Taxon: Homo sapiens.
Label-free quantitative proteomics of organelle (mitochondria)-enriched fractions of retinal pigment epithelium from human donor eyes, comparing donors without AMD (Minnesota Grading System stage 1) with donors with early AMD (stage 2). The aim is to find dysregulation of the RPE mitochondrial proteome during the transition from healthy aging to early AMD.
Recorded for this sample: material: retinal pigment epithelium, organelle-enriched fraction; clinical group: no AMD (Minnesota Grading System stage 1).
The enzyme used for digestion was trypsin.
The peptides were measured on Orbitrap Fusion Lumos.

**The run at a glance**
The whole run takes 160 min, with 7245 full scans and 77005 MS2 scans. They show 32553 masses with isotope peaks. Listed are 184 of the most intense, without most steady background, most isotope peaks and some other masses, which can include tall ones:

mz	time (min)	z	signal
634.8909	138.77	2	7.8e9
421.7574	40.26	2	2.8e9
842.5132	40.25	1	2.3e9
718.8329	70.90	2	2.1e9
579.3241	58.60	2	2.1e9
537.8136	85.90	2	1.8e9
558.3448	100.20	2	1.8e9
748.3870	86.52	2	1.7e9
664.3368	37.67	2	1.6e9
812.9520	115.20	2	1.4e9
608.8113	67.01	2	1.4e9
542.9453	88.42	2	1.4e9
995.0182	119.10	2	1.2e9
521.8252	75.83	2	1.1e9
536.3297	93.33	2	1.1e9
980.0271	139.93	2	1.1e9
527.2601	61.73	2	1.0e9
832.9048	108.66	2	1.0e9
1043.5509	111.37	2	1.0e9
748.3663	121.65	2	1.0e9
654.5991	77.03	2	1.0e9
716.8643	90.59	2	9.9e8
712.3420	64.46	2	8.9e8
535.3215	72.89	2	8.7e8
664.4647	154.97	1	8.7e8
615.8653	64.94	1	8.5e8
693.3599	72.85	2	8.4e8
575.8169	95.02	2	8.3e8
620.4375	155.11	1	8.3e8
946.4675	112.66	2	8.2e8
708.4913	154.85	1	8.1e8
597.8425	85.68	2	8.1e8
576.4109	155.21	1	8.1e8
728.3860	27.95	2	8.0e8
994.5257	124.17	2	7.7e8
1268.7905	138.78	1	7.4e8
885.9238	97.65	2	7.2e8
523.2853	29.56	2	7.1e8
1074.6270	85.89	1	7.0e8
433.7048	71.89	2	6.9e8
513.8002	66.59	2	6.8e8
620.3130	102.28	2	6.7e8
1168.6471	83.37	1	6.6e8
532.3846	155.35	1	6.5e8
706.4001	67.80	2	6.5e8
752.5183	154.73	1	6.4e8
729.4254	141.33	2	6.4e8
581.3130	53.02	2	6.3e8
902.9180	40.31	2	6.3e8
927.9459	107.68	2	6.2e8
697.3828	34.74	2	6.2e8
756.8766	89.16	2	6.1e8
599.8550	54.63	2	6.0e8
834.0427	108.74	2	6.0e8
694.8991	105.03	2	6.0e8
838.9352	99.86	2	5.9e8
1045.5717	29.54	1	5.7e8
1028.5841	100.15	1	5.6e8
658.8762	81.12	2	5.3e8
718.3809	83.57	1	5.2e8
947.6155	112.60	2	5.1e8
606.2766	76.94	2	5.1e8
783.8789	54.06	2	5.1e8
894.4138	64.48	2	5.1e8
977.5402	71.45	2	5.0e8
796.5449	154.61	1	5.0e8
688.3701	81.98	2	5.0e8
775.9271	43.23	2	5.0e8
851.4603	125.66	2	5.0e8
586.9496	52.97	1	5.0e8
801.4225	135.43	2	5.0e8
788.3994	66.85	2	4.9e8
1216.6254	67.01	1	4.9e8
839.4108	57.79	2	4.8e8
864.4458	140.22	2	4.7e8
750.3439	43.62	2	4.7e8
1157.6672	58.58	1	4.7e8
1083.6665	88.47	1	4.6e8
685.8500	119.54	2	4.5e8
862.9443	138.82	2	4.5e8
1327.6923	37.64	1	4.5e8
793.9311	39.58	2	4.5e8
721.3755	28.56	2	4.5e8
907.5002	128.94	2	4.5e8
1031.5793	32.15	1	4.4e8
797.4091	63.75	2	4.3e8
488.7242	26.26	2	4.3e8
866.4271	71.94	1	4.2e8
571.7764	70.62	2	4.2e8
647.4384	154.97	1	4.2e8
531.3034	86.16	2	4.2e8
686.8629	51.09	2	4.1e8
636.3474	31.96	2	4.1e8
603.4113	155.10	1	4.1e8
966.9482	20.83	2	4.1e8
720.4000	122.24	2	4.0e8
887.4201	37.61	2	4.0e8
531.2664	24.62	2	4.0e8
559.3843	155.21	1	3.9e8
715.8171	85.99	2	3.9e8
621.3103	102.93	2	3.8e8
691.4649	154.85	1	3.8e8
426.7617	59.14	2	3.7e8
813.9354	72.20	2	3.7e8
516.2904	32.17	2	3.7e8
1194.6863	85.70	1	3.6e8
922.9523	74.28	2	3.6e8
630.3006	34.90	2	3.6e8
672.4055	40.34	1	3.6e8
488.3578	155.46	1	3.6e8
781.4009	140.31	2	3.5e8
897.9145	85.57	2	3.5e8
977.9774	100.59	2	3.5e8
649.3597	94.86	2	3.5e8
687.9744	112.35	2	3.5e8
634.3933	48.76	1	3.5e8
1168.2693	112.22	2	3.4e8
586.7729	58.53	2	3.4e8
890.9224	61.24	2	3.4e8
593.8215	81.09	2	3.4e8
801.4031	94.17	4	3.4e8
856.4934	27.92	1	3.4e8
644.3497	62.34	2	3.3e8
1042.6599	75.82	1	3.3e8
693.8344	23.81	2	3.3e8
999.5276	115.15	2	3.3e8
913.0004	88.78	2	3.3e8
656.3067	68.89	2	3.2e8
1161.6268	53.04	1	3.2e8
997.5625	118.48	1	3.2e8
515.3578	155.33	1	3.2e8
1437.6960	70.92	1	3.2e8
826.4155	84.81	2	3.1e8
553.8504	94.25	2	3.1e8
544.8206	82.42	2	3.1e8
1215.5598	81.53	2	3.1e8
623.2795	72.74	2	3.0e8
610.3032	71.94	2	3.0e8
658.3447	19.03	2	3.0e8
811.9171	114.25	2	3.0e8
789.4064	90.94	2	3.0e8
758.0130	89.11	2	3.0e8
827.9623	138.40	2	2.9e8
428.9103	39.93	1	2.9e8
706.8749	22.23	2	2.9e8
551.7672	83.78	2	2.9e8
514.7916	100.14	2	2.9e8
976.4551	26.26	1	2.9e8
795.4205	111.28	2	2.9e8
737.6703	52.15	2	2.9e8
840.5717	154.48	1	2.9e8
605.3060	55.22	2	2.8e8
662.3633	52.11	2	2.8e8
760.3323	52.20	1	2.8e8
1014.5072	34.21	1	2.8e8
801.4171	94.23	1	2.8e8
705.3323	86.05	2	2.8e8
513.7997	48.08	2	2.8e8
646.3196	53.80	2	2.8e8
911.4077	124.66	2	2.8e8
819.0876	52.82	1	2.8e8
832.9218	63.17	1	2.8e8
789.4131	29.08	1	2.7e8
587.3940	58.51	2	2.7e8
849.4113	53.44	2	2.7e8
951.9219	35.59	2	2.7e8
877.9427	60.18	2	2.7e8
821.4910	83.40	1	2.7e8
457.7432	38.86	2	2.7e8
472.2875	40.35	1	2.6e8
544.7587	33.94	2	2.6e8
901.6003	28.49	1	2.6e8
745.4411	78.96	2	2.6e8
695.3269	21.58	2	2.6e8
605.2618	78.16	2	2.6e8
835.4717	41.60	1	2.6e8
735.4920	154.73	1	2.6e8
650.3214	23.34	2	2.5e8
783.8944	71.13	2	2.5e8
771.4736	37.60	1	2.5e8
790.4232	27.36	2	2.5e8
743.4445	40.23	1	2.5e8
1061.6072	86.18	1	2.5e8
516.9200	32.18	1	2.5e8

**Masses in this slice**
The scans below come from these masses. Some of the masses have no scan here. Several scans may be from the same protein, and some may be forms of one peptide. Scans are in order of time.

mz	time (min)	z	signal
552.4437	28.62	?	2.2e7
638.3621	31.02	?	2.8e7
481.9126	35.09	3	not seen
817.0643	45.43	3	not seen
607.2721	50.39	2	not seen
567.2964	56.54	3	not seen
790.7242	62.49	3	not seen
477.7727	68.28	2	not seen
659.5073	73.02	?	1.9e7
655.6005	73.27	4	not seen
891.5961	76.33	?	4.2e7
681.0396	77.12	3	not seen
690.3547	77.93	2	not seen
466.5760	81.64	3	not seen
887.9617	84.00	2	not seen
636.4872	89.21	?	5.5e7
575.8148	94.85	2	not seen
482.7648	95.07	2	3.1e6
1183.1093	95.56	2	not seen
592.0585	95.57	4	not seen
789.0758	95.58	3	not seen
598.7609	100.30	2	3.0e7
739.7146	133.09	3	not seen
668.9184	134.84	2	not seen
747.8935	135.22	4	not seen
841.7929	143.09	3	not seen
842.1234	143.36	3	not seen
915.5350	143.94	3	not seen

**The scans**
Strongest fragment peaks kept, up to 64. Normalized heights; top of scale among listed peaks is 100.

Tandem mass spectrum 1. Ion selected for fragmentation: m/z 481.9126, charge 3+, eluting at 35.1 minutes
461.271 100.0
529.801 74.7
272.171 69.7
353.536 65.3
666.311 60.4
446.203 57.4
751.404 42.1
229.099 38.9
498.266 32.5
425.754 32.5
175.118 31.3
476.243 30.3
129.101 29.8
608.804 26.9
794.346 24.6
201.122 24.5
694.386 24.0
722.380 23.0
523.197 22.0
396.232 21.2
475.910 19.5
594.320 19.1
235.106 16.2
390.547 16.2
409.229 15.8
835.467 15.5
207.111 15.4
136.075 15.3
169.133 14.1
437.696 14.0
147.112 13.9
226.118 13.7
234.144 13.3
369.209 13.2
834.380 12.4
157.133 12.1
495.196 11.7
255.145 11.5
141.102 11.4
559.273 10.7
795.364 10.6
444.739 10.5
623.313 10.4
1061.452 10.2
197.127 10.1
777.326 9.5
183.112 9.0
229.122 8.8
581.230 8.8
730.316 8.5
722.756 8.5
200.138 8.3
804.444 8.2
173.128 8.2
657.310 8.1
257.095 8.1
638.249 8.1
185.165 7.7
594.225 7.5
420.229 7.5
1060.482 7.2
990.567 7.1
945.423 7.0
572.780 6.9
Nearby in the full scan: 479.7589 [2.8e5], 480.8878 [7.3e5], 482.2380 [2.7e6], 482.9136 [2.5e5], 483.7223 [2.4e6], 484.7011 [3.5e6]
Annotation:
175.118,y1 +R
272.171,y2 +P
409.229,y3 +H
369.209,y6^2 +TAR
425.754,y7^2 +L
461.271,y8^2 +A
529.801,y9^2 +H
353.536,y9^3
594.320,y10^2 +E
257.095,b2 +C[Pyro-carbamidomethyl]L
523.197,b4 +EH
594.225,b5 +A
255.145,y2-NH3
229.099,a2
475.910,parent-H2O^3
476.243,parent-NH3^3
Call: C[Pyro-carbamidomethyl]LEHALTARHPR
Est. probability: 75%
Source protein: Retinol dehydrogenase 5 (RDH5, Q92781), if the peptide is right

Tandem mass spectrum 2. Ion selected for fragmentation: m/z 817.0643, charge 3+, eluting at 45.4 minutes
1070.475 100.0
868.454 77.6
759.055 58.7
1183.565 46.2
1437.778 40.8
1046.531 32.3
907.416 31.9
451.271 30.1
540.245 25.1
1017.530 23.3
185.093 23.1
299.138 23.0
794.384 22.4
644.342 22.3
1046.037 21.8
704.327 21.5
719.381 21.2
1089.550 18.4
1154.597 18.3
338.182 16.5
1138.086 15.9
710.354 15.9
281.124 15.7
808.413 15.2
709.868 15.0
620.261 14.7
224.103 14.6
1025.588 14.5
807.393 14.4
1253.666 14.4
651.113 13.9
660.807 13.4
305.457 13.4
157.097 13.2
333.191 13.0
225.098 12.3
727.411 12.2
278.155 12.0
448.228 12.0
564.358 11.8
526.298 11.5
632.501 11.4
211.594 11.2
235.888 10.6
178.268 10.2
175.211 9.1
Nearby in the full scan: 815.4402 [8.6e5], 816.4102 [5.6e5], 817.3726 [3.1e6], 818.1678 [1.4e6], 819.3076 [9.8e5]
Annotation:
526.298,y4
1025.588,y8
1154.597,y9 +E
1253.666,y10 +V
1437.778,y12 +PS
719.381,y12^2
868.454,y15^2 +PSN
1017.530,y18^2 +PSN
1046.037,y19^2 +G
1089.550,y20^2 +S
1138.086,y21^2 +P
759.055,y21^3
299.138,int(PSN)
540.245,int(PSGPSN)
1046.531,y19^2 M+1
Call: SSPSGPSNPSNPSVEEKLEHLEK
Est. probability: 90%
Source protein: BRI3-binding protein (BRI3BP, Q8WY22)

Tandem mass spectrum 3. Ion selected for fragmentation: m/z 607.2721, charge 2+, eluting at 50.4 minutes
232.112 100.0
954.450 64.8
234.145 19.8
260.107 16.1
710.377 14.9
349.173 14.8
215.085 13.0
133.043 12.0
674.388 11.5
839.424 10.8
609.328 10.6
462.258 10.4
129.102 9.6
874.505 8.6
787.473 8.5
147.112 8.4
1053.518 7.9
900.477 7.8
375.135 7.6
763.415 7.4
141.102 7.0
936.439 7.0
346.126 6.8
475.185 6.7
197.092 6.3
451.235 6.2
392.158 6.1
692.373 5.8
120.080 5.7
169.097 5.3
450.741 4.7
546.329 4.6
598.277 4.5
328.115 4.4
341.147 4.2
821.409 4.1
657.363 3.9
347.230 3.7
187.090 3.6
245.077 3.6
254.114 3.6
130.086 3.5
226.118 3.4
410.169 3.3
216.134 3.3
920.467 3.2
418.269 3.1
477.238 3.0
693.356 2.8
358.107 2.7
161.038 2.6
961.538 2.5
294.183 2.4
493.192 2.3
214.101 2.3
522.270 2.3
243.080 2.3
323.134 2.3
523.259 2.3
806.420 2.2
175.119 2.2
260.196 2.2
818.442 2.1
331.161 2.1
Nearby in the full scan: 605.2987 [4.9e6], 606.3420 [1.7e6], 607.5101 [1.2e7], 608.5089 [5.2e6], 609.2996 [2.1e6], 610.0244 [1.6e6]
Annotation:
147.112,y1 +K
234.145,y2 +S
349.173,y3 +D
462.258,y4 +L
609.328,y5 +F
710.377,y6 +T
839.424,y7 +E
954.450,y8 +D
1053.518,y9 +V
260.107,b2 +C[Carbamidomethyl]V
375.135,b3 +D
129.102,y1-H2O
130.086,y1-NH3
216.134,y2-H2O
331.161,y3-H2O
692.373,y6-H2O
693.356,y6-NH3
821.409,y7-H2O
936.439,y8-H2O
133.043,a1
232.112,a2
598.277,parent-H2O^2
245.077,int(DE)
328.115,int(DET-H2O)
346.126,int(DET)
477.238,int(TFLD)
120.080,immonium F
Call: C[Carbamidomethyl]VDETFLDSK
Est. probability: 99%
Source protein: Integrin beta-8 (ITGB8, P26012)

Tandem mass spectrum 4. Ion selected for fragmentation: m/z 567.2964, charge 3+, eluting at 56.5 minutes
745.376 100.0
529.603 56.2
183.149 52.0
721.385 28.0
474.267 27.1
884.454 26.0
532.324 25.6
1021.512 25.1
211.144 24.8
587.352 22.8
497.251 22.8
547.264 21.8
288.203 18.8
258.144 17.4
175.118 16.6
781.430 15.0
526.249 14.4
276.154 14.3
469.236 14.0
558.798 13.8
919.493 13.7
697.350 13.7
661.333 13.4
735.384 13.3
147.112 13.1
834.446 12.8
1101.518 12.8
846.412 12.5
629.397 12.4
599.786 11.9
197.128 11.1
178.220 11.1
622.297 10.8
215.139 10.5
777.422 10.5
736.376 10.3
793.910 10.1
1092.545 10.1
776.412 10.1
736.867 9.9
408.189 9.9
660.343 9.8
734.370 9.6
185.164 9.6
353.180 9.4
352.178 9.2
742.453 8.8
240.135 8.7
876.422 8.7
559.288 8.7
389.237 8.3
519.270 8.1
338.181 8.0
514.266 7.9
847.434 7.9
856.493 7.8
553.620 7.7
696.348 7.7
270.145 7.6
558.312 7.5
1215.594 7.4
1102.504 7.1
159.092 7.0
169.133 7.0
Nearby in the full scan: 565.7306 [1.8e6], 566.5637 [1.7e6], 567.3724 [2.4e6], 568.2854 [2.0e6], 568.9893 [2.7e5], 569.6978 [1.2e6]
Annotation:
147.112,y1 +K
276.154,y2 +T[Formyl]
389.237,y3 +L
721.385,y7
884.454,y8 +Y
1021.512,y9 +H
1092.545,y10 +A
661.333,y12^2 +TQ
745.376,y14^2 +PA
497.251,y14^3
793.910,y15^2 +P
529.603,y15^3
211.144,b2 +LP
547.264,b11^2
258.144,y2-H2O
736.376,y14-H2O^2
736.867,y14-NH3^2
183.149,a2
270.145,int(PAT)
469.236,int(PATQA)
Call: LPPATQAHYGGAFLT[Formyl]K
Est. probability: 90%
Source protein: Retinol dehydrogenase 5 (RDH5, Q92781)

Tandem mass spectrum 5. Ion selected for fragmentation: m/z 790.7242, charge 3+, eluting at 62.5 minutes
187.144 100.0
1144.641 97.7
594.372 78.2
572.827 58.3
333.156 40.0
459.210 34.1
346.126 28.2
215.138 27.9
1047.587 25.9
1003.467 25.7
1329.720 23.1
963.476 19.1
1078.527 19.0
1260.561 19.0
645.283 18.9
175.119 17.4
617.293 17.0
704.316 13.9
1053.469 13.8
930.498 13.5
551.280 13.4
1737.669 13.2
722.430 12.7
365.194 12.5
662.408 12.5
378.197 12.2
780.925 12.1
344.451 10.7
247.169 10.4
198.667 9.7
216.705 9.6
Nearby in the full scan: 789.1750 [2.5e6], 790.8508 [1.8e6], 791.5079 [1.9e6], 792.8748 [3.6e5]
Annotation:
175.119,y1 +R
594.372,y5
722.430,y6 +Q
1047.587,y9 +PEV
1144.641,y10 +P
572.827,y10^2
963.476,y16^2
1078.527,y18^2 +TE
215.138,b2 +TL
187.144,a2
346.126,int(ETD)
459.210,int(ETDL)
551.280,int(PPEVQ)
Call: TLTETDLYC[Carbamidomethyl]EPPEVQPPPKR
Est. probability: 90%
Source protein: Plexin-B2 (PLXNB2, O15031)

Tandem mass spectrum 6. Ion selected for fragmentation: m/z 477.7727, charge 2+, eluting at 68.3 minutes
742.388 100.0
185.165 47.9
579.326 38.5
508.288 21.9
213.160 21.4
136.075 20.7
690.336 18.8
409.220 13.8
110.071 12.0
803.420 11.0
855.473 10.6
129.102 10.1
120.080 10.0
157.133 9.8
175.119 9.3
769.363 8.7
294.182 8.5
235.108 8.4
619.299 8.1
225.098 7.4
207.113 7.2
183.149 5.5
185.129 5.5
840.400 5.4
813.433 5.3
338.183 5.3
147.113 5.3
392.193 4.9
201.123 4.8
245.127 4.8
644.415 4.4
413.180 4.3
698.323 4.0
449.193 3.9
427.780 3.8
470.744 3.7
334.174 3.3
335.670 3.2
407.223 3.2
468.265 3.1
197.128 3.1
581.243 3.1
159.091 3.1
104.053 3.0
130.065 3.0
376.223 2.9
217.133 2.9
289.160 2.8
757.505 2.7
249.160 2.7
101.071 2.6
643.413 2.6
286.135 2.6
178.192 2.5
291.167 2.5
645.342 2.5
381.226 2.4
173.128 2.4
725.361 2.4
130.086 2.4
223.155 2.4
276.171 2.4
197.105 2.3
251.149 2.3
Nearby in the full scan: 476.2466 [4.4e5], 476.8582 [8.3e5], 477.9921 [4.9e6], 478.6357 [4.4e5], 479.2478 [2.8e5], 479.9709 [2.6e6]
Annotation:
175.119,y1 +R
409.220,y3 +FS
508.288,y4 +V
579.326,y5 +A
742.388,y6 +Y
855.473,y7 +L
213.160,b2 +VL
376.223,b3 +Y
245.127,y2-NH3
392.193,y3-NH3
725.361,y6-NH3
185.165,a2
207.113,int(YA-CO)
235.108,int(YA)
334.174,int(YAV)
120.080,immonium F
136.075,immonium Y
Call: VLYAVFSR
Est. probability: 99%
Source protein: Plexin-B2 (PLXNB2, O15031)
Likely interfering peptide: SSHTWVALSHIAGLC[Carbamidomethyl]NR/4 at m/z 477.99, with y2 289.160, b4 413.180, y3 449.193, y5 619.299, y6 690.336, b6 698.323, b7 769.363, y7 803.420

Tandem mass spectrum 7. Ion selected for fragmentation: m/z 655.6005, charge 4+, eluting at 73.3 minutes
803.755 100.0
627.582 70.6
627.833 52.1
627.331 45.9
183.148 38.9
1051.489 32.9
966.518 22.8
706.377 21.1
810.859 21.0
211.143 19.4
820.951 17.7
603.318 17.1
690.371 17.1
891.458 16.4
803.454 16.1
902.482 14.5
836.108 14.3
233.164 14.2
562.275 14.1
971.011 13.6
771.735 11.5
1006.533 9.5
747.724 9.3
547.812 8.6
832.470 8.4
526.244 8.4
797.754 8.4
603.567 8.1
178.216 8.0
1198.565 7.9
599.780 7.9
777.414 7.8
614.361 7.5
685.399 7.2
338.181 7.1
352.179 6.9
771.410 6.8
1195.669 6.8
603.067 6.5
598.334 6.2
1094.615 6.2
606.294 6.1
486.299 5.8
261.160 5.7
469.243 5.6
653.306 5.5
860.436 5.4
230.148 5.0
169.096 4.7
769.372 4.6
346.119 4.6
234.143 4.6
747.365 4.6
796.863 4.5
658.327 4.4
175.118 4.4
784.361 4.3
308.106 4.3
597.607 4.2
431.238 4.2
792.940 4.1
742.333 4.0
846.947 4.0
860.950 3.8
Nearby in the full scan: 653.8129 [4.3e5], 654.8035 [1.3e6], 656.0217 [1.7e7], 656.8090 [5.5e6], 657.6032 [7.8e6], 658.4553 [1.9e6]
Against scan 4, the neutral mass is about 919.51 Da heavier. Recurring here: that scan's b2. Moved by the same mass, divided by the ion's charge: scan 4's y2 to 1195.669 (y9 here), y14^3 to 803.755 (y21^3 here), y15^3 to 836.108 (y22^3 here).
Annotation:
175.118,y1 +R
431.238,y3 +QQ
562.275,y4 +M
690.371,y5 +K
803.454,y6 +L
966.518,y7 +Y
1094.615,y8 +K
547.812,y8^2
1195.669,y9 +T
598.334,y9^2
820.951,y14^2
902.482,y15^2 +Y
971.011,y16^2 +H
1006.533,y17^2 +A
747.724,y19^3 +TQ
771.410,y20^3 +A
803.755,y21^3 +P
603.067,y21^4
836.108,y22^3 +P
627.331,y22^4
211.143,b2 +LP
183.148,a2
169.096,int(PA)
230.148,int(TK)
233.164,int(FL-CO)
261.160,int(FL)
469.243,int(PATQA)
603.318,y21^4 M+1
603.567,y21^4 M+2
627.582,y22^4 M+1
627.833,y22^4 M+2
Call: LPPATQAHYGGAFLTKYLKMQQR
Est. probability: 99%
Source protein: Retinol dehydrogenase 5 (RDH5, Q92781)

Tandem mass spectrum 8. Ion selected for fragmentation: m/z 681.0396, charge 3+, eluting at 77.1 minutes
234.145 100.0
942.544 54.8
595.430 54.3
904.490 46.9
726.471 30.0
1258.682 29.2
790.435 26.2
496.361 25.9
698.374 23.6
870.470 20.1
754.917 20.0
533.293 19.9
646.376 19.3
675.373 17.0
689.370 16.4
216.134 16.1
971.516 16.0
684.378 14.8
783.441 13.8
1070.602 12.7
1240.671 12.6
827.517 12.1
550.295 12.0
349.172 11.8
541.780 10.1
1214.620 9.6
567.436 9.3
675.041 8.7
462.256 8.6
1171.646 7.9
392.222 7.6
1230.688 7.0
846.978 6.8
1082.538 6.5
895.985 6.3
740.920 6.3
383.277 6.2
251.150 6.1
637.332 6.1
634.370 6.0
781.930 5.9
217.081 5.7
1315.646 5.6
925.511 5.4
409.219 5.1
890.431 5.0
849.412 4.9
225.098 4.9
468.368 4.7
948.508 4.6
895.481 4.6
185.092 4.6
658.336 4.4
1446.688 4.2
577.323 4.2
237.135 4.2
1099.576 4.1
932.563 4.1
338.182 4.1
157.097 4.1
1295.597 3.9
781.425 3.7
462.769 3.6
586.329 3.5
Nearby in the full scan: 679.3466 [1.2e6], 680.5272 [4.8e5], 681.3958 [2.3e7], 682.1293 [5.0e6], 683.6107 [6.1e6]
Annotation:
234.145,y2 +SK
349.172,y3 +D
462.256,y4 +L
533.293,y5 +A
646.376,y6 +L
783.441,y7 +H
392.222,y7^2
870.470,y8 +S
971.516,y9 +T
1099.576,y10 +Q
550.295,y10^2
1315.646,y12 +TD
1446.688,y13 +M
383.277,b3 +RLL
496.361,b4 +L
595.430,b5 +V
726.471,b6 +M
827.517,b7 +T
942.544,b8 +D
1070.602,b9 +Q
1171.646,b10 +T
586.329,b10^2
1258.682,b11 +S
698.374,b12^2 +H
754.917,b13^2 +L
790.435,b14^2 +A
846.978,b15^2 +L
904.490,b16^2 +D
216.134,y2-H2O
1082.538,y10-NH3
541.780,y10-NH3^2
925.511,b8-NH3
462.769,b8-H2O^2
577.323,b10-H2O^2
1240.671,b11-H2O
689.370,b12-H2O^2
781.425,b14-H2O^2
895.481,b16-H2O^2
895.985,b16-NH3^2
468.368,a4
567.436,a5
1230.688,a11
675.041,parent-H2O^3
675.373,parent-NH3^3
217.081,int(TD)
225.098,int(SH)
251.150,int(HL)
338.182,int(SHL)
409.219,int(SHLA)
781.930,b14-H2O^2 M+1
Call: RLLLVMTDQTSHLALDSK
Est. probability: 99%
Source protein: Integrin beta-8 (ITGB8, P26012)

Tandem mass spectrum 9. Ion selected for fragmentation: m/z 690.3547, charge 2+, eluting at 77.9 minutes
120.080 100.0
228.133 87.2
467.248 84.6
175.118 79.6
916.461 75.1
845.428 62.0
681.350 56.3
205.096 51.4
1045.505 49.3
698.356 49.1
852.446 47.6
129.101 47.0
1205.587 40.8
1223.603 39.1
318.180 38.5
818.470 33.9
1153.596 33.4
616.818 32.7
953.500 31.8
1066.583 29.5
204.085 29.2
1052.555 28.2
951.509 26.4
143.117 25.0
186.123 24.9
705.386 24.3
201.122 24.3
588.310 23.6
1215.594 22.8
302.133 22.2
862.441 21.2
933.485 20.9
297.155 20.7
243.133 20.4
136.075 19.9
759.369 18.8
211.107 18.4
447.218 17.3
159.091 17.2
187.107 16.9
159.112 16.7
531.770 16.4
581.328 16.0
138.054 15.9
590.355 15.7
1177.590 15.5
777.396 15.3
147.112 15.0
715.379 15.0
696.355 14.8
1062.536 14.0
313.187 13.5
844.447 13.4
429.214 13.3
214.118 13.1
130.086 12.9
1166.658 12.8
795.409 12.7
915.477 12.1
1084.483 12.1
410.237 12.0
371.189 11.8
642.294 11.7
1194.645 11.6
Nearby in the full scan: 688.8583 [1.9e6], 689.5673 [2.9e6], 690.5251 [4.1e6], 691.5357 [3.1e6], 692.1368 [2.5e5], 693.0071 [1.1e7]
Annotation:
175.118,y1 +R
715.379,y6
862.441,y7 +F
933.485,y8 +A
467.248,y8^2
1062.536,y9 +E
531.770,y9^2
588.310,y10^2 +L
616.818,y11^2 +G
205.096,b2 +FG
318.180,b3 +L
447.218,b4 +E
1205.587,b11
698.356,y6-NH3
844.447,y7-H2O
845.428,y7-NH3
915.477,y8-H2O
916.461,y8-NH3
1045.505,y9-NH3
1215.594,y11-NH3
429.214,b4-H2O
1177.590,a11
681.350,parent-H2O^2
201.122,int(SL)
243.133,int(LE)
371.189,int(GLEA)
120.080,immonium F
Call: FGLEAFSD[Dehydrated]SLRR
Est. probability: 50%
Other candidates: FGLEAFS[Dehydrated]DSLRR [20%]; FGLEAFSDS[Dehydrated]LRR [20%]
Localization is not certain.
Source protein: Retinol dehydrogenase 5 (RDH5, Q92781)

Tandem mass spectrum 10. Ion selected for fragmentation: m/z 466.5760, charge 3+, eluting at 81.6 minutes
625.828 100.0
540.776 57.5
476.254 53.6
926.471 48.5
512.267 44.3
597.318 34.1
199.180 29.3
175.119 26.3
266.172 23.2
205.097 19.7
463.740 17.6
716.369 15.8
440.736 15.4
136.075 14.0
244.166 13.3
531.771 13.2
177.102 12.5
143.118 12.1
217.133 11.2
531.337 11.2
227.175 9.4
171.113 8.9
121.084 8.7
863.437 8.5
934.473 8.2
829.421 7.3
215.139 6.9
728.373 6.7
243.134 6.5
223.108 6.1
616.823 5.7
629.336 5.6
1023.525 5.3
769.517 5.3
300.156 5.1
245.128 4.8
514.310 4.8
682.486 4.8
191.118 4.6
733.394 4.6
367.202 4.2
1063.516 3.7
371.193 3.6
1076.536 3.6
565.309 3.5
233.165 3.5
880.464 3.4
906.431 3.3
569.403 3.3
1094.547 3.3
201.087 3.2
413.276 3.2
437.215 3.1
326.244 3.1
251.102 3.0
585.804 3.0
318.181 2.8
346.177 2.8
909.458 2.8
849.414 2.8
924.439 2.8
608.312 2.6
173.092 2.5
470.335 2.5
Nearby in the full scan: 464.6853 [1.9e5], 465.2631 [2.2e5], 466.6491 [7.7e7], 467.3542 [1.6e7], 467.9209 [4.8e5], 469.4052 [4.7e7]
Annotation:
175.119,y1 +R
531.337,y4 +SLR
266.172,y4^2
733.394,y6 +SD
367.202,y6^2
880.464,y7 +F
440.736,y7^2
476.254,y8^2 +A
540.776,y9^2 +E
597.318,y10^2 +L
625.828,y11^2 +G
205.097,b2 +FG
318.181,b3 +L
514.310,y4-NH3
629.336,y5-NH3
716.369,y6-NH3
863.437,y7-NH3
934.473,y8-NH3
1063.516,y9-NH3
531.771,y9-H2O^2
616.823,y11-H2O^2
177.102,a2
143.118,int(GL-CO)
171.113,int(GL)
173.092,int(EA-CO)
201.087,int(EA)
215.139,int(LE-CO)
243.134,int(LE)
300.156,int(GLE)
371.193,int(GLEA)
Call: FGLEAFSDSLRR
Est. probability: 99%
Source protein: Retinol dehydrogenase 5 (RDH5, Q92781)
Likely interfering peptide: LLFPPTYKFDR/3 at m/z 466.26, with b2 227.175, y3 437.215, y4 565.309, y5 728.373, y6 829.421, y7 926.471, y8 1023.525

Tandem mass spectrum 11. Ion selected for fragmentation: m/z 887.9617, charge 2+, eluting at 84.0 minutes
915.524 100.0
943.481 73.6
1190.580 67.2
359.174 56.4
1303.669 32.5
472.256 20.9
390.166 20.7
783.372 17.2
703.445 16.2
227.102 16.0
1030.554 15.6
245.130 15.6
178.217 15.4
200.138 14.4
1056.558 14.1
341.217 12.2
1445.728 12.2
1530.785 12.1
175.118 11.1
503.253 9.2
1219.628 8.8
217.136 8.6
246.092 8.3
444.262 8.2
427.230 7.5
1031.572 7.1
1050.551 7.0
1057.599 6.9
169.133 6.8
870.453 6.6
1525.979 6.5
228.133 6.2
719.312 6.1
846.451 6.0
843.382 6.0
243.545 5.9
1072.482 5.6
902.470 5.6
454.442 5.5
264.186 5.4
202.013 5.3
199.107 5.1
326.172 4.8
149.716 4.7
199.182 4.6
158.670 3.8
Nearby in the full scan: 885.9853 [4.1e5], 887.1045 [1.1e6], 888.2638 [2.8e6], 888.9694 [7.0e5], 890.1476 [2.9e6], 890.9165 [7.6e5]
Annotation:
175.118,y1 +R
703.445,y6
915.524,y8 +PD
1030.554,y9 +D
1190.580,y10 +C[Carbamidomethyl]
1303.669,y11 +I
1530.785,y13 +NL
245.130,b2 +IM
359.174,b3 +N
472.256,b4 +L
1072.482,b9
843.382,b7-NH3
217.136,a2
444.262,a4
200.138,int(NL-CO)
228.133,int(NL)
246.092,int(MN)
326.172,int(PDL)
341.217,int(NLI)
Call: IMNLIC[Carbamidomethyl]DPDLTKVSR
Est. probability: 99%
Source protein: Retinol dehydrogenase 5 (RDH5, Q92781)

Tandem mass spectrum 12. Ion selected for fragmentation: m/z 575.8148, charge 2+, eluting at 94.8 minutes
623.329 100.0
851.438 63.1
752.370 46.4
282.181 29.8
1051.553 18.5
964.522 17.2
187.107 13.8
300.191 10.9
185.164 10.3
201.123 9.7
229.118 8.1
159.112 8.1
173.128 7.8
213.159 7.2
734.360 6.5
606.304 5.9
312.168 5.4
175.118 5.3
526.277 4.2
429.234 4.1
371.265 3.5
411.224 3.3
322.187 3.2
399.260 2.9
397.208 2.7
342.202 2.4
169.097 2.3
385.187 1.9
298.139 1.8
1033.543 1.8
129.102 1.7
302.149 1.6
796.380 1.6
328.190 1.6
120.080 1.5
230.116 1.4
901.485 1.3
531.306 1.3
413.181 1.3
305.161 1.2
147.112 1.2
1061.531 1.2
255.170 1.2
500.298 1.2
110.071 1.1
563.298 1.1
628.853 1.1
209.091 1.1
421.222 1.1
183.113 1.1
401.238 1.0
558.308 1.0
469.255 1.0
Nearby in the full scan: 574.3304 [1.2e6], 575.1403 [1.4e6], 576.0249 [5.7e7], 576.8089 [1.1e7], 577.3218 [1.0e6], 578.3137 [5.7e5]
Annotation:
175.118,y1 +R
322.187,y2 +F
469.255,y3 +F
526.277,y4 +G
623.329,y5 +P
312.168,y5^2
752.370,y6 +E
851.438,y7 +V
964.522,y8 +I
1051.553,y9 +S
187.107,b2 +VS
300.191,b3 +I
399.260,b4 +V
305.161,y2-NH3
606.304,y5-NH3
734.360,y6-H2O
1033.543,y9-H2O
169.097,b2-H2O
282.181,b3-H2O
159.112,a2
371.265,a4
173.128,int(SI-CO)
183.113,int(SI-H2O)
185.164,int(IV-CO)
201.123,int(SI)
213.159,int(IV)
229.118,int(VE)
302.149,int(PGF)
342.202,int(IVE)
429.234,int(SIVE)
120.080,immonium F
Call: VSIVEPGFFR
Est. probability: 99%
Source protein: Retinol dehydrogenase 5 (RDH5, Q92781)

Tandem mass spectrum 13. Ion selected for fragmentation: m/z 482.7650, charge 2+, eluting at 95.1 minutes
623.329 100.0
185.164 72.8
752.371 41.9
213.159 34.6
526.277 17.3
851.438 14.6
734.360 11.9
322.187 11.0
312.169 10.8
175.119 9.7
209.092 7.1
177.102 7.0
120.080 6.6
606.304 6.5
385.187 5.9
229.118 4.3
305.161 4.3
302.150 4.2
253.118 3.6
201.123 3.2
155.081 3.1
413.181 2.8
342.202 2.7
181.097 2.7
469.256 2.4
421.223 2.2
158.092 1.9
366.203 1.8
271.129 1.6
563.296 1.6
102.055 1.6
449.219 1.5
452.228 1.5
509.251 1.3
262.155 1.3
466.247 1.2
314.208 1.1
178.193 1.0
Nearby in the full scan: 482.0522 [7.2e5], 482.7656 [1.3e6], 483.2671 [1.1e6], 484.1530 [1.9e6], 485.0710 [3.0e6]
Compared with scan 12, the neutral mass is about 186.10 Da lighter. Recurring here: that scan's y1, y2, y3, y4, y5, y5^2, y6 and y7. Moved by the same mass: that scan's b4 to 213.159 (b2 here).
Annotation:
175.119,y1 +R
322.187,y2 +F
469.256,y3 +F
526.277,y4 +G
623.329,y5 +P
312.169,y5^2
752.371,y6 +E
851.438,y7 +V
213.159,b2 +IV
342.202,b3 +E
158.092,y1-NH3
305.161,y2-NH3
452.228,y3-NH3
509.251,y4-NH3
606.304,y5-NH3
734.360,y6-H2O
185.164,a2
314.208,a3
155.081,int(PG)
201.123,int(VE-CO)
229.118,int(VE)
302.150,int(PGF)
449.219,int(PGFF)
102.055,immonium E
120.080,immonium F
Call: IVEPGFFR
Est. probability: 99%
Source protein: Retinol dehydrogenase 5 (RDH5, Q92781)

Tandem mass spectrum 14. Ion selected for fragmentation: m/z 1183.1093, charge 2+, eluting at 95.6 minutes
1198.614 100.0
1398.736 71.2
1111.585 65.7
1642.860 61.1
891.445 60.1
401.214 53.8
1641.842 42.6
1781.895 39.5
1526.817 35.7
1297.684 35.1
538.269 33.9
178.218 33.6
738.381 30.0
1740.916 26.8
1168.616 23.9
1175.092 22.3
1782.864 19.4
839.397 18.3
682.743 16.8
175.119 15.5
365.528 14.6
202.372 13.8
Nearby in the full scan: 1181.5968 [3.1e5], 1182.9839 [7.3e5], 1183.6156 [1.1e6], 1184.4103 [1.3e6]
Annotation:
175.119,y1 +R
401.214,y3 +PE
538.269,y4 +H
738.381,y6 +SI
1111.585,y9 +PYI
1198.614,y10 +S
1297.684,y11 +V
1398.736,y12 +T
1526.817,y13 +K
1641.842,y14 +D
1740.916,y15 +V
839.397,b8
Call: LGFGSYVDKTVSPYISIHPER
Est. probability: 99%
Source protein: Integrin beta-8 (ITGB8, P26012)

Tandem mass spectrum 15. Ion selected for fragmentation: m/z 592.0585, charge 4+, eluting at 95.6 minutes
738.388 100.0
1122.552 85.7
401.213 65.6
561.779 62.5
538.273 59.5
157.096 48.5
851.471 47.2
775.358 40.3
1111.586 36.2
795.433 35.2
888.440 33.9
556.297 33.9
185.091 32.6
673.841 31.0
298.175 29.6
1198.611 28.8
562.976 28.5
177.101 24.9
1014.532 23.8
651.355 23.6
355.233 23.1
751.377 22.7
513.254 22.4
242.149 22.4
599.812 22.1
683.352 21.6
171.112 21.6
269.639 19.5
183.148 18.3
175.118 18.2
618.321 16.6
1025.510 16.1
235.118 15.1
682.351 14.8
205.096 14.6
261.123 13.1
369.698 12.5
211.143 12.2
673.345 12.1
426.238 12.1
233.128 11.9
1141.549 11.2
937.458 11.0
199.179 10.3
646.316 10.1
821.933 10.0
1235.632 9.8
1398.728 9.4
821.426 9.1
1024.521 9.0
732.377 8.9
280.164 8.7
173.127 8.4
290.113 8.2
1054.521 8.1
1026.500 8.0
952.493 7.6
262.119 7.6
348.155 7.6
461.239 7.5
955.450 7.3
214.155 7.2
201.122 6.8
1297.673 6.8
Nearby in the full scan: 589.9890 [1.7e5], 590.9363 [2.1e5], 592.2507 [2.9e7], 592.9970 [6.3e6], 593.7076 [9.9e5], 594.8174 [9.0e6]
Same neutral mass as scan 14, at another charge and at about the same time. Recurring here: that scan's y1, y3, y4, y6, y9, y10, y11 and y12.
Annotation:
175.118,y1 +R
401.213,y3 +PE
538.273,y4 +H
269.639,y4^2
651.355,y5 +I
738.388,y6 +S
369.698,y6^2
851.471,y7 +I
426.238,y7^2
1014.532,y8 +Y
1111.586,y9 +P
556.297,y9^2
1198.611,y10 +S
599.812,y10^2
1297.673,y11 +V
1398.728,y12 +T
821.426,y14^2 +DK
952.493,y16^2 +YV
1024.521,y18^2 +GS
683.352,y18^3
732.377,y19^3 +F
751.377,y20^3 +G
171.112,b2 +LG
261.123,y4-NH3^2
173.127,int(TV-CO)
177.101,int(GF-CO)
201.122,int(TV)
205.096,int(GF)
235.118,int(HP)
262.119,int(GFG)
348.155,int(SPY)
461.239,int(SPYI)
821.933,y14^2 M+1
Call: LGFGSYVDKTVSPYISIHPER
Est. probability: 99%
Source protein: Integrin beta-8 (ITGB8, P26012)
Likely interfering peptide: SPLLQLPHIEEDNLR/3 at m/z 591.99, with b2 185.091, b3 298.175, y5 646.316, y6 775.358, y7 888.440, y9 1122.552, y10 1235.632

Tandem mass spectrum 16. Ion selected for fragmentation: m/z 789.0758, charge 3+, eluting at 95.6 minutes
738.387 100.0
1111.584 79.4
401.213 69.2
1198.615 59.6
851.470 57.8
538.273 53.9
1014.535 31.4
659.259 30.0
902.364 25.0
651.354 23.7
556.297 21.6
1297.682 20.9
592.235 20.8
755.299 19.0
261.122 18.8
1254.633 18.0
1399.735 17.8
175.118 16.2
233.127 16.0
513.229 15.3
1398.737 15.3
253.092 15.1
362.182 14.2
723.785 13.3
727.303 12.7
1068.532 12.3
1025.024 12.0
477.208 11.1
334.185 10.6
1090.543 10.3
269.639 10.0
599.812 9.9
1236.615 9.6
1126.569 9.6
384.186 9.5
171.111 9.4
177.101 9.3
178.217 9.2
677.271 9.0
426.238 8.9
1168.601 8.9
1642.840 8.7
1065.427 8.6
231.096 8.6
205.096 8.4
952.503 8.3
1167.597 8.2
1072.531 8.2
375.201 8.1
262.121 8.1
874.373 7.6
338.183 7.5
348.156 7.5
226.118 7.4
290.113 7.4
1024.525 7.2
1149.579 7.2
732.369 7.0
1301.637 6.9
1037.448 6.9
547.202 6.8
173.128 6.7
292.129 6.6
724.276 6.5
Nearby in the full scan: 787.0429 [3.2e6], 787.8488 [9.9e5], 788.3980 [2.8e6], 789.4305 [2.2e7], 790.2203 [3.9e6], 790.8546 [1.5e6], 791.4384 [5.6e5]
The same neutral mass as scan 15, at another charge and at about the same time. Recurring here: scan 15's y9^2, y10, y10^2, y11, y12, y16^2, y18^2 and y19^3.
Annotation:
175.118,y1 +R
401.213,y3 +PE
538.273,y4 +H
269.639,y4^2
651.354,y5 +I
738.387,y6 +S
851.470,y7 +I
426.238,y7^2
1014.535,y8 +Y
1111.584,y9 +P
556.297,y9^2
1198.615,y10 +S
599.812,y10^2
1297.682,y11 +V
1398.737,y12 +T
952.503,y16^2
1024.525,y18^2 +GS
732.369,y19^3 +F
1126.569,y20^2 +G
171.111,b2 +LG
375.201,b4 +FG
1068.532,b10
1167.597,b11 +V
1254.633,b12 +S
384.186,y3-NH3
261.122,y4-NH3^2
1149.579,b11-H2O
1236.615,b12-H2O
177.101,int(GF-CO)
205.096,int(GF)
292.129,int(FGS)
338.183,int(SIH)
348.156,int(SPY)
1025.024,y18^2 M+1
1168.601,b11 M+1
1399.735,y12 M+1
Call: LGFGSYVDKTVSPYISIHPER
Est. probability: 99%
Source protein: Integrin beta-8 (ITGB8, P26012)

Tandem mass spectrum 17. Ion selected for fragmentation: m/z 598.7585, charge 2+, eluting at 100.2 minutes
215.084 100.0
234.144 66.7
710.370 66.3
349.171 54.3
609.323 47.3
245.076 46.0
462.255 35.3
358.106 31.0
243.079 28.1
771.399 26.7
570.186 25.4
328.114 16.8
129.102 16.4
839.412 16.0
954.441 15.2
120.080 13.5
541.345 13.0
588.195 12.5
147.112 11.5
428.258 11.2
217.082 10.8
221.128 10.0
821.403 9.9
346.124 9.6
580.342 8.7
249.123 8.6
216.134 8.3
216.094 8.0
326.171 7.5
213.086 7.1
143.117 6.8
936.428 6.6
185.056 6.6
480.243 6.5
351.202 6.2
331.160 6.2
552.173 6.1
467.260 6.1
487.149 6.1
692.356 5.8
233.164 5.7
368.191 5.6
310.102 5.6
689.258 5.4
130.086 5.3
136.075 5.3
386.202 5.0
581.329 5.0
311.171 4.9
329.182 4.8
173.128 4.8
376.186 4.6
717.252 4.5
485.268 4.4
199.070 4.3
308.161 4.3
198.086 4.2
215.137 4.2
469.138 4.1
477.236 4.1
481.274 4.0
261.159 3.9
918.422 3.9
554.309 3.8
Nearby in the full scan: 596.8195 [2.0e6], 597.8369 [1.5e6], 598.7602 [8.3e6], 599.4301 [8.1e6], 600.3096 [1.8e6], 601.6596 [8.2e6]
Compared with scan 3, the neutral mass is about 17.03 Da lighter. The peaks in common include scan 3's y1, y2, y3, y4, y5, y6, y7 and y8. Moved by the same mass: scan 3's b2 to 243.079, b3 to 358.106.
Annotation:
147.112,y1 +K
234.144,y2 +S
349.171,y3 +D
462.255,y4 +L
609.323,y5 +F
710.370,y6 +T
839.412,y7 +E
954.441,y8 +D
243.079,b2 +C[Pyro-carbamidomethyl]V
358.106,b3 +D
487.149,b4 +E
588.195,b5 +T
129.102,y1-H2O
130.086,y1-NH3
216.134,y2-H2O
331.160,y3-H2O
692.356,y6-H2O
821.403,y7-H2O
936.428,y8-H2O
469.138,b4-H2O
570.186,b5-H2O
717.252,b6-H2O
215.084,a2
217.082,int(DE-CO)
221.128,int(TF-CO)
233.164,int(FL-CO)
245.076,int(DE)
249.123,int(TF)
261.159,int(FL)
328.114,int(DET-H2O)
346.124,int(DET)
376.186,int(FLD)
477.236,int(TFLD)
120.080,immonium F
Call: C[Pyro-carbamidomethyl]VDETFLDSK
Est. probability: 75%
Source protein: Integrin beta-8 (ITGB8, P26012), if the peptide is right

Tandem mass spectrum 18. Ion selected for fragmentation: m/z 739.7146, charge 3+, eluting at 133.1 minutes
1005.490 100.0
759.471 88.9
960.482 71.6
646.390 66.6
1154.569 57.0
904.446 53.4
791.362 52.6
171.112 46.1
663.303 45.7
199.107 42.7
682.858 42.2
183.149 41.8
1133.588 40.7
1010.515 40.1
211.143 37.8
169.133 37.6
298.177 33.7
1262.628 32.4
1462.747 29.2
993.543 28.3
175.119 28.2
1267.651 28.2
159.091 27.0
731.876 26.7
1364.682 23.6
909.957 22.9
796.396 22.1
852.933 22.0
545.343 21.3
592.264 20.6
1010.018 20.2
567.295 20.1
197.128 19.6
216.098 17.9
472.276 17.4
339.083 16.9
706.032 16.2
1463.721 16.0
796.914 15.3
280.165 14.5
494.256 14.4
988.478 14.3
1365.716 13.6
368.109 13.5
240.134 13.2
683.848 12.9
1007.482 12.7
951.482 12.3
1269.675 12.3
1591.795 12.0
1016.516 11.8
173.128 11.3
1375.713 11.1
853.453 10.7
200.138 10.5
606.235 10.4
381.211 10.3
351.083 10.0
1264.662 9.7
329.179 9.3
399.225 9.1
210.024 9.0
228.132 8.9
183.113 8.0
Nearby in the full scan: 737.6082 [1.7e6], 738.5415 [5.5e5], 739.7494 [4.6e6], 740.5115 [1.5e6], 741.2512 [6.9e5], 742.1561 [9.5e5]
Annotation:
175.119,y1 +R
592.264,y4 +C[Carbamidomethyl]WA
663.303,y5 +A
791.362,y6 +Q
904.446,y7 +L
1005.490,y8 +T
1133.588,y9 +K
567.295,y9^2
1262.628,y10 +E
1375.713,y11 +L
1462.747,y12 +S
731.876,y12^2
1591.795,y13 +E
796.396,y13^2
852.933,y14^2 +L
909.957,y15^2 +N
960.482,y16^2 +T
1010.018,y17^2 +V
706.032,y18^3 +P
199.107,b2 +TP
298.177,b3 +V
399.225,b4 +T
951.482,y16-H2O^2
280.165,b3-H2O
381.211,b4-H2O
171.112,a2
169.133,int(PV-CO)
197.128,int(PV)
200.138,int(NL-CO)
216.098,int(TN)
228.132,int(NL)
329.179,int(TNL)
472.276,int(LEKT)
159.091,immonium W
1010.515,y17^2 M+1
Call: TPVTNLESLEKTLQAC[Carbamidomethyl]WAR
Est. probability: 99%
Source protein: Retinol dehydrogenase 5 (RDH5, Q92781)

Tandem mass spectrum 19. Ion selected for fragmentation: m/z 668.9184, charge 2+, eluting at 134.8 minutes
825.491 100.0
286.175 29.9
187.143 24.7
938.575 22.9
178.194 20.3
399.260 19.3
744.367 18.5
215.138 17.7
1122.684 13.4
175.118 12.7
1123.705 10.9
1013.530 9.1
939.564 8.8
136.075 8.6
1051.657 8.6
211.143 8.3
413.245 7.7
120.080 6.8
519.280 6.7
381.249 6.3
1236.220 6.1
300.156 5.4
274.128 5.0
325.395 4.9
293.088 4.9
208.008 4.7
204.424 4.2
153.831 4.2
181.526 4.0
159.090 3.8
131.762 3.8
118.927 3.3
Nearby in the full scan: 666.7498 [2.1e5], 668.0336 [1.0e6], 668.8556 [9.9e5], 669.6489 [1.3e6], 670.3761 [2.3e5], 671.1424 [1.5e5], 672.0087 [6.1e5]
Annotation:
175.118,y1 +R
825.491,y7
413.245,y7^2
938.575,y8 +L
1051.657,y9 +L
215.138,b2 +TL
286.175,b3 +A
399.260,b4 +L
381.249,b4-H2O
187.143,a2
211.143,int(LP)
Call: TLALLPLLQQAR
Est. probability: 90%
Source protein: Retinol dehydrogenase 5 (RDH5, Q92781)

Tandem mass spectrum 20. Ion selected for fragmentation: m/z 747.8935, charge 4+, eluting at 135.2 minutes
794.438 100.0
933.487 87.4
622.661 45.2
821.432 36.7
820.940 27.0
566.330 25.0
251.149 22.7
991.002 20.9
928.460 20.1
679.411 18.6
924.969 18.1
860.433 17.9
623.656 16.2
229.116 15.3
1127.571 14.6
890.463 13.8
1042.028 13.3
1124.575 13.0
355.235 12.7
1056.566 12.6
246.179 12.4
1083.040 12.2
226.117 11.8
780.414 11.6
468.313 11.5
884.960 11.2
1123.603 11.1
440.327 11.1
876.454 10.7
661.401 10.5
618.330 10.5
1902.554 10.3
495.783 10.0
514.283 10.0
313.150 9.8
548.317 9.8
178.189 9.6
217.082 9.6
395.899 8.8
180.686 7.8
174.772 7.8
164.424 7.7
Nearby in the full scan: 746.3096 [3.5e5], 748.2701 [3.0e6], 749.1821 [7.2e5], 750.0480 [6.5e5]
Annotation:
246.179,y2 +VK
514.283,y4 +MH
928.460,y7 +WVE
1056.566,y8 +K
820.940,y14^2
884.960,y15^2 +Q
933.487,y16^2 +P
622.661,y16^3
991.002,y17^2 +D
251.149,b2 +LH
566.330,b5 +TTL
679.411,b6 +L
794.438,b7 +D
1123.603,b10 +ITD
876.454,y15-NH3^2
924.969,y16-NH3^2
548.317,b5-H2O
661.401,b6-H2O
495.783,b9-H2O^2
217.082,int(TD)
226.117,int(PQ)
229.116,int(LD)
313.150,int(PQS)
Call: LHTTLLDITDPQSVQQAAKWVEMHVK
Est. probability: 90%
Source protein: Retinol dehydrogenase 5 (RDH5, Q92781)

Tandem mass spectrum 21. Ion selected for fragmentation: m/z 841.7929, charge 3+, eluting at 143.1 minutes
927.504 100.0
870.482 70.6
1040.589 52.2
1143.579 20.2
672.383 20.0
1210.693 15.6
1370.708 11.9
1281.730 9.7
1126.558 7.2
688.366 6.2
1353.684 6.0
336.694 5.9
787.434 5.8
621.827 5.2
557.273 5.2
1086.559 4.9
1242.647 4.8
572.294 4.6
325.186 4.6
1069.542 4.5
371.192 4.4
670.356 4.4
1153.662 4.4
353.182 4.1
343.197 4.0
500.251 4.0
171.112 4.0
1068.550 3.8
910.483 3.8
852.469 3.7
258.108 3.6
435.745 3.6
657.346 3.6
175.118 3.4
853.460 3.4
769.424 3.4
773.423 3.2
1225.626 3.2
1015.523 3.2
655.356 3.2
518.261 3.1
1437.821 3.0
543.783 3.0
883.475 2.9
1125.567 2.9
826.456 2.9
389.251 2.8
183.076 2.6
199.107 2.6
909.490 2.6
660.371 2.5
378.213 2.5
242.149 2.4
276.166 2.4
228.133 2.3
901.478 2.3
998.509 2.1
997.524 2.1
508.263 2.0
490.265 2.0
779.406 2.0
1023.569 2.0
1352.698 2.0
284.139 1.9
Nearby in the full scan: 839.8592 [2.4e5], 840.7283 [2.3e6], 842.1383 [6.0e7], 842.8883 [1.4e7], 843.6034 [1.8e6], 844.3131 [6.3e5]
Annotation:
175.118,y1 +R
276.166,y2 +T
389.251,y3 +L
672.383,y5 +PW
336.694,y5^2
773.423,y6 +T
870.482,y7 +P
435.745,y7^2
927.504,y8 +G
1040.589,y9 +I
1153.662,y10 +I
1210.693,y11 +G
1281.730,y12 +A
1437.821,y14 +GV
258.108,b3 +EAG
371.192,b4 +L
518.261,b5 +F
688.366,b7 +GL
787.434,b8 +V
901.478,b9 +N
1015.523,b10 +N
1086.559,b11 +A
1143.579,b12 +G
1242.647,b13 +V
1370.708,b15 +AG
655.356,y5-NH3
378.213,y6-H2O^2
852.469,y7-H2O
853.460,y7-NH3
909.490,y8-H2O
910.483,y8-NH3
1023.569,y9-NH3
183.076,b2-H2O
353.182,b4-H2O
500.251,b5-H2O
557.273,b6-H2O
670.356,b7-H2O
769.424,b8-H2O
1068.550,b11-H2O
1125.567,b12-H2O
1126.558,b12-NH3
1225.626,b13-NH3
1352.698,b15-H2O
1353.684,b15-NH3
343.197,a4
490.265,a5
660.371,a7
171.112,int(GL)
199.107,int(PT)
228.133,int(AGV)
242.149,int(AGL)
284.139,int(PW)
Call: EAGLFGLVNNAGVAGIIGPTPWLTR
Est. probability: 99%
Source protein: Retinol dehydrogenase 5 (RDH5, Q92781)

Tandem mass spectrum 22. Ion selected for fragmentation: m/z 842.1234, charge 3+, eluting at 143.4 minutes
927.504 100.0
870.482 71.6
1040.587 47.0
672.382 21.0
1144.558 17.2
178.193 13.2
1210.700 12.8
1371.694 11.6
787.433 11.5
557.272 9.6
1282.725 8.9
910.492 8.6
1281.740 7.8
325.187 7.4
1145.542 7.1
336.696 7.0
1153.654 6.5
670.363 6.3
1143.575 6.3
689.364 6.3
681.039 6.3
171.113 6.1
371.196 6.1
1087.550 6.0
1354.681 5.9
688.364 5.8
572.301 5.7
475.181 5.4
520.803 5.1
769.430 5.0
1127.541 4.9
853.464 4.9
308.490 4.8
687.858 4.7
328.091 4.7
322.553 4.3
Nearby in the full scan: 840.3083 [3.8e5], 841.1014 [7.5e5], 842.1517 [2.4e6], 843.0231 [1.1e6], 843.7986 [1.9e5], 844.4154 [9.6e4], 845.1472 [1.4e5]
Relative to scan 21, the neutral mass is about 0.99 Da heavier. Recurring here: that scan's y5, y5^2, y7, y8, y9, y10, y11 and y12. Moved by the same mass: scan 21's b11 to 1087.550, b12 to 1144.558, b15 to 1371.694.
Annotation:
672.382,y5
336.696,y5^2
870.482,y7 +PT
927.504,y8 +G
1040.587,y9 +I
520.803,y9^2
1153.654,y10 +I
1210.700,y11 +G
1281.740,y12 +A
371.196,b4
688.364,b7 +FGL
787.433,b8 +V
1087.550,b11 +NN[Deamidated]A
1144.558,b12 +G
1371.694,b15 +VAG
853.464,y7-NH3
910.492,y8-NH3
557.272,b6-H2O
670.363,b7-H2O
769.430,b8-H2O
1127.541,b12-NH3
1354.681,b15-NH3
171.113,int(GL)
Call: EAGLFGLVNN[Deamidated]AGVAGIIGPTPWLTR
Est. probability: 50%
Other candidates: EAGLFGLVN[Deamidated]NAGVAGIIGPTPWLTR [45%]
Localization is not certain.
Source protein: Retinol dehydrogenase 5 (RDH5, Q92781)

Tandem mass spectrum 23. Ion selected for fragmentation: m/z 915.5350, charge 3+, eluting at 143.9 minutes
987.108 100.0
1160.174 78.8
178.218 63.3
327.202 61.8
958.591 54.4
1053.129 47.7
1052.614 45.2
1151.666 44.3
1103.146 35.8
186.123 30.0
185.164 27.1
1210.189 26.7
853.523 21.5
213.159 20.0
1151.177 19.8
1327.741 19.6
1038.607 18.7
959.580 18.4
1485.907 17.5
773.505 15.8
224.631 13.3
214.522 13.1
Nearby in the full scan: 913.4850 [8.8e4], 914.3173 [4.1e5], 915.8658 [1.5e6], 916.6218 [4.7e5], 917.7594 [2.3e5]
Annotation:
1038.607,y9
853.523,y16^2
958.591,y18^2 +PI
987.108,y19^2 +G
1052.614,y20^2 +M
1103.146,y21^2 +T
1160.174,y22^2 +N
213.159,b2 +VL
327.202,b3 +N
1151.666,y22-NH3^2
185.164,a2
Call: VLNVNTMGPIGVTLALLPLLQQARGR
Est. probability: 90%
Source protein: Retinol dehydrogenase 5 (RDH5, Q92781)

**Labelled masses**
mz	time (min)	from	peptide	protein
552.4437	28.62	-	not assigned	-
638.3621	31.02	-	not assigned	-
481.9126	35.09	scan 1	C[Pyro-carbamidomethyl]LEHALTARHPR (uncertain)	RDH5, if the peptide is right
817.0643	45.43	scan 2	SSPSGPSNPSNPSVEEKLEHLEK	BRI3BP
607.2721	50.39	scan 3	C[Carbamidomethyl]VDETFLDSK	ITGB8
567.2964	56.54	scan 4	LPPATQAHYGGAFLT[Formyl]K	RDH5
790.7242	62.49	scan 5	TLTETDLYC[Carbamidomethyl]EPPEVQPPPKR	PLXNB2
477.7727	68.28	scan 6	VLYAVFSR	PLXNB2
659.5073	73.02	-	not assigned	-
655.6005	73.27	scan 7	LPPATQAHYGGAFLTKYLKMQQR	RDH5
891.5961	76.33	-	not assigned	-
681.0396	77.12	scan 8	RLLLVMTDQTSHLALDSK	ITGB8
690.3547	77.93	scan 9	FGLEAFSD[Dehydrated]SLRR (site uncertain)	RDH5
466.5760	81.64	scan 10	FGLEAFSDSLRR	RDH5
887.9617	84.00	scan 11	IMNLIC[Carbamidomethyl]DPDLTKVSR	RDH5
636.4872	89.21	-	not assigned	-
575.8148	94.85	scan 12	VSIVEPGFFR	RDH5
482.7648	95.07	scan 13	IVEPGFFR	RDH5
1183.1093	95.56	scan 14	LGFGSYVDKTVSPYISIHPER	ITGB8
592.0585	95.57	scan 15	LGFGSYVDKTVSPYISIHPER	ITGB8
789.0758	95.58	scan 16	LGFGSYVDKTVSPYISIHPER	ITGB8
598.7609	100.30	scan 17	C[Pyro-carbamidomethyl]VDETFLDSK (uncertain)	ITGB8, if the peptide is right
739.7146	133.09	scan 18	TPVTNLESLEKTLQAC[Carbamidomethyl]WAR	RDH5
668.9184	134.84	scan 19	TLALLPLLQQAR	RDH5
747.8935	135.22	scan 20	LHTTLLDITDPQSVQQAAKWVEMHVK	RDH5
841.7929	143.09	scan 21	EAGLFGLVNNAGVAGIIGPTPWLTR	RDH5
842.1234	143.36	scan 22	EAGLFGLVNN[Deamidated]AGVAGIIGPTPWLTR (site uncertain)	RDH5
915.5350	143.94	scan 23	VLNVNTMGPIGVTLALLPLLQQARGR	RDH5

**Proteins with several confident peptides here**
- Scans 3, 8, 14, 15 and 16: 3 peptides of Integrin beta-8 (ITGB8, P26012). These scans cover residues 186-206, 278-295 and 481-490 of its 769 residues. Scan 17 may belong here too.
- Scans 4, 7, 9, 10, 11, 12, 13, 18, 19, 20, 21, 22 and 23: 11 peptides of Retinol dehydrogenase 5 (RDH5, Q92781). These scans cover residues 76-126, 132-157, 180-191 and 200-266 of its 318 residues. Scan 1 may belong here too.
- Scans 5 and 6: 2 peptides of Plexin-B2 (PLXNB2, O15031). These scans cover residues 292-299 and 1141-1160 of its 1838 residues.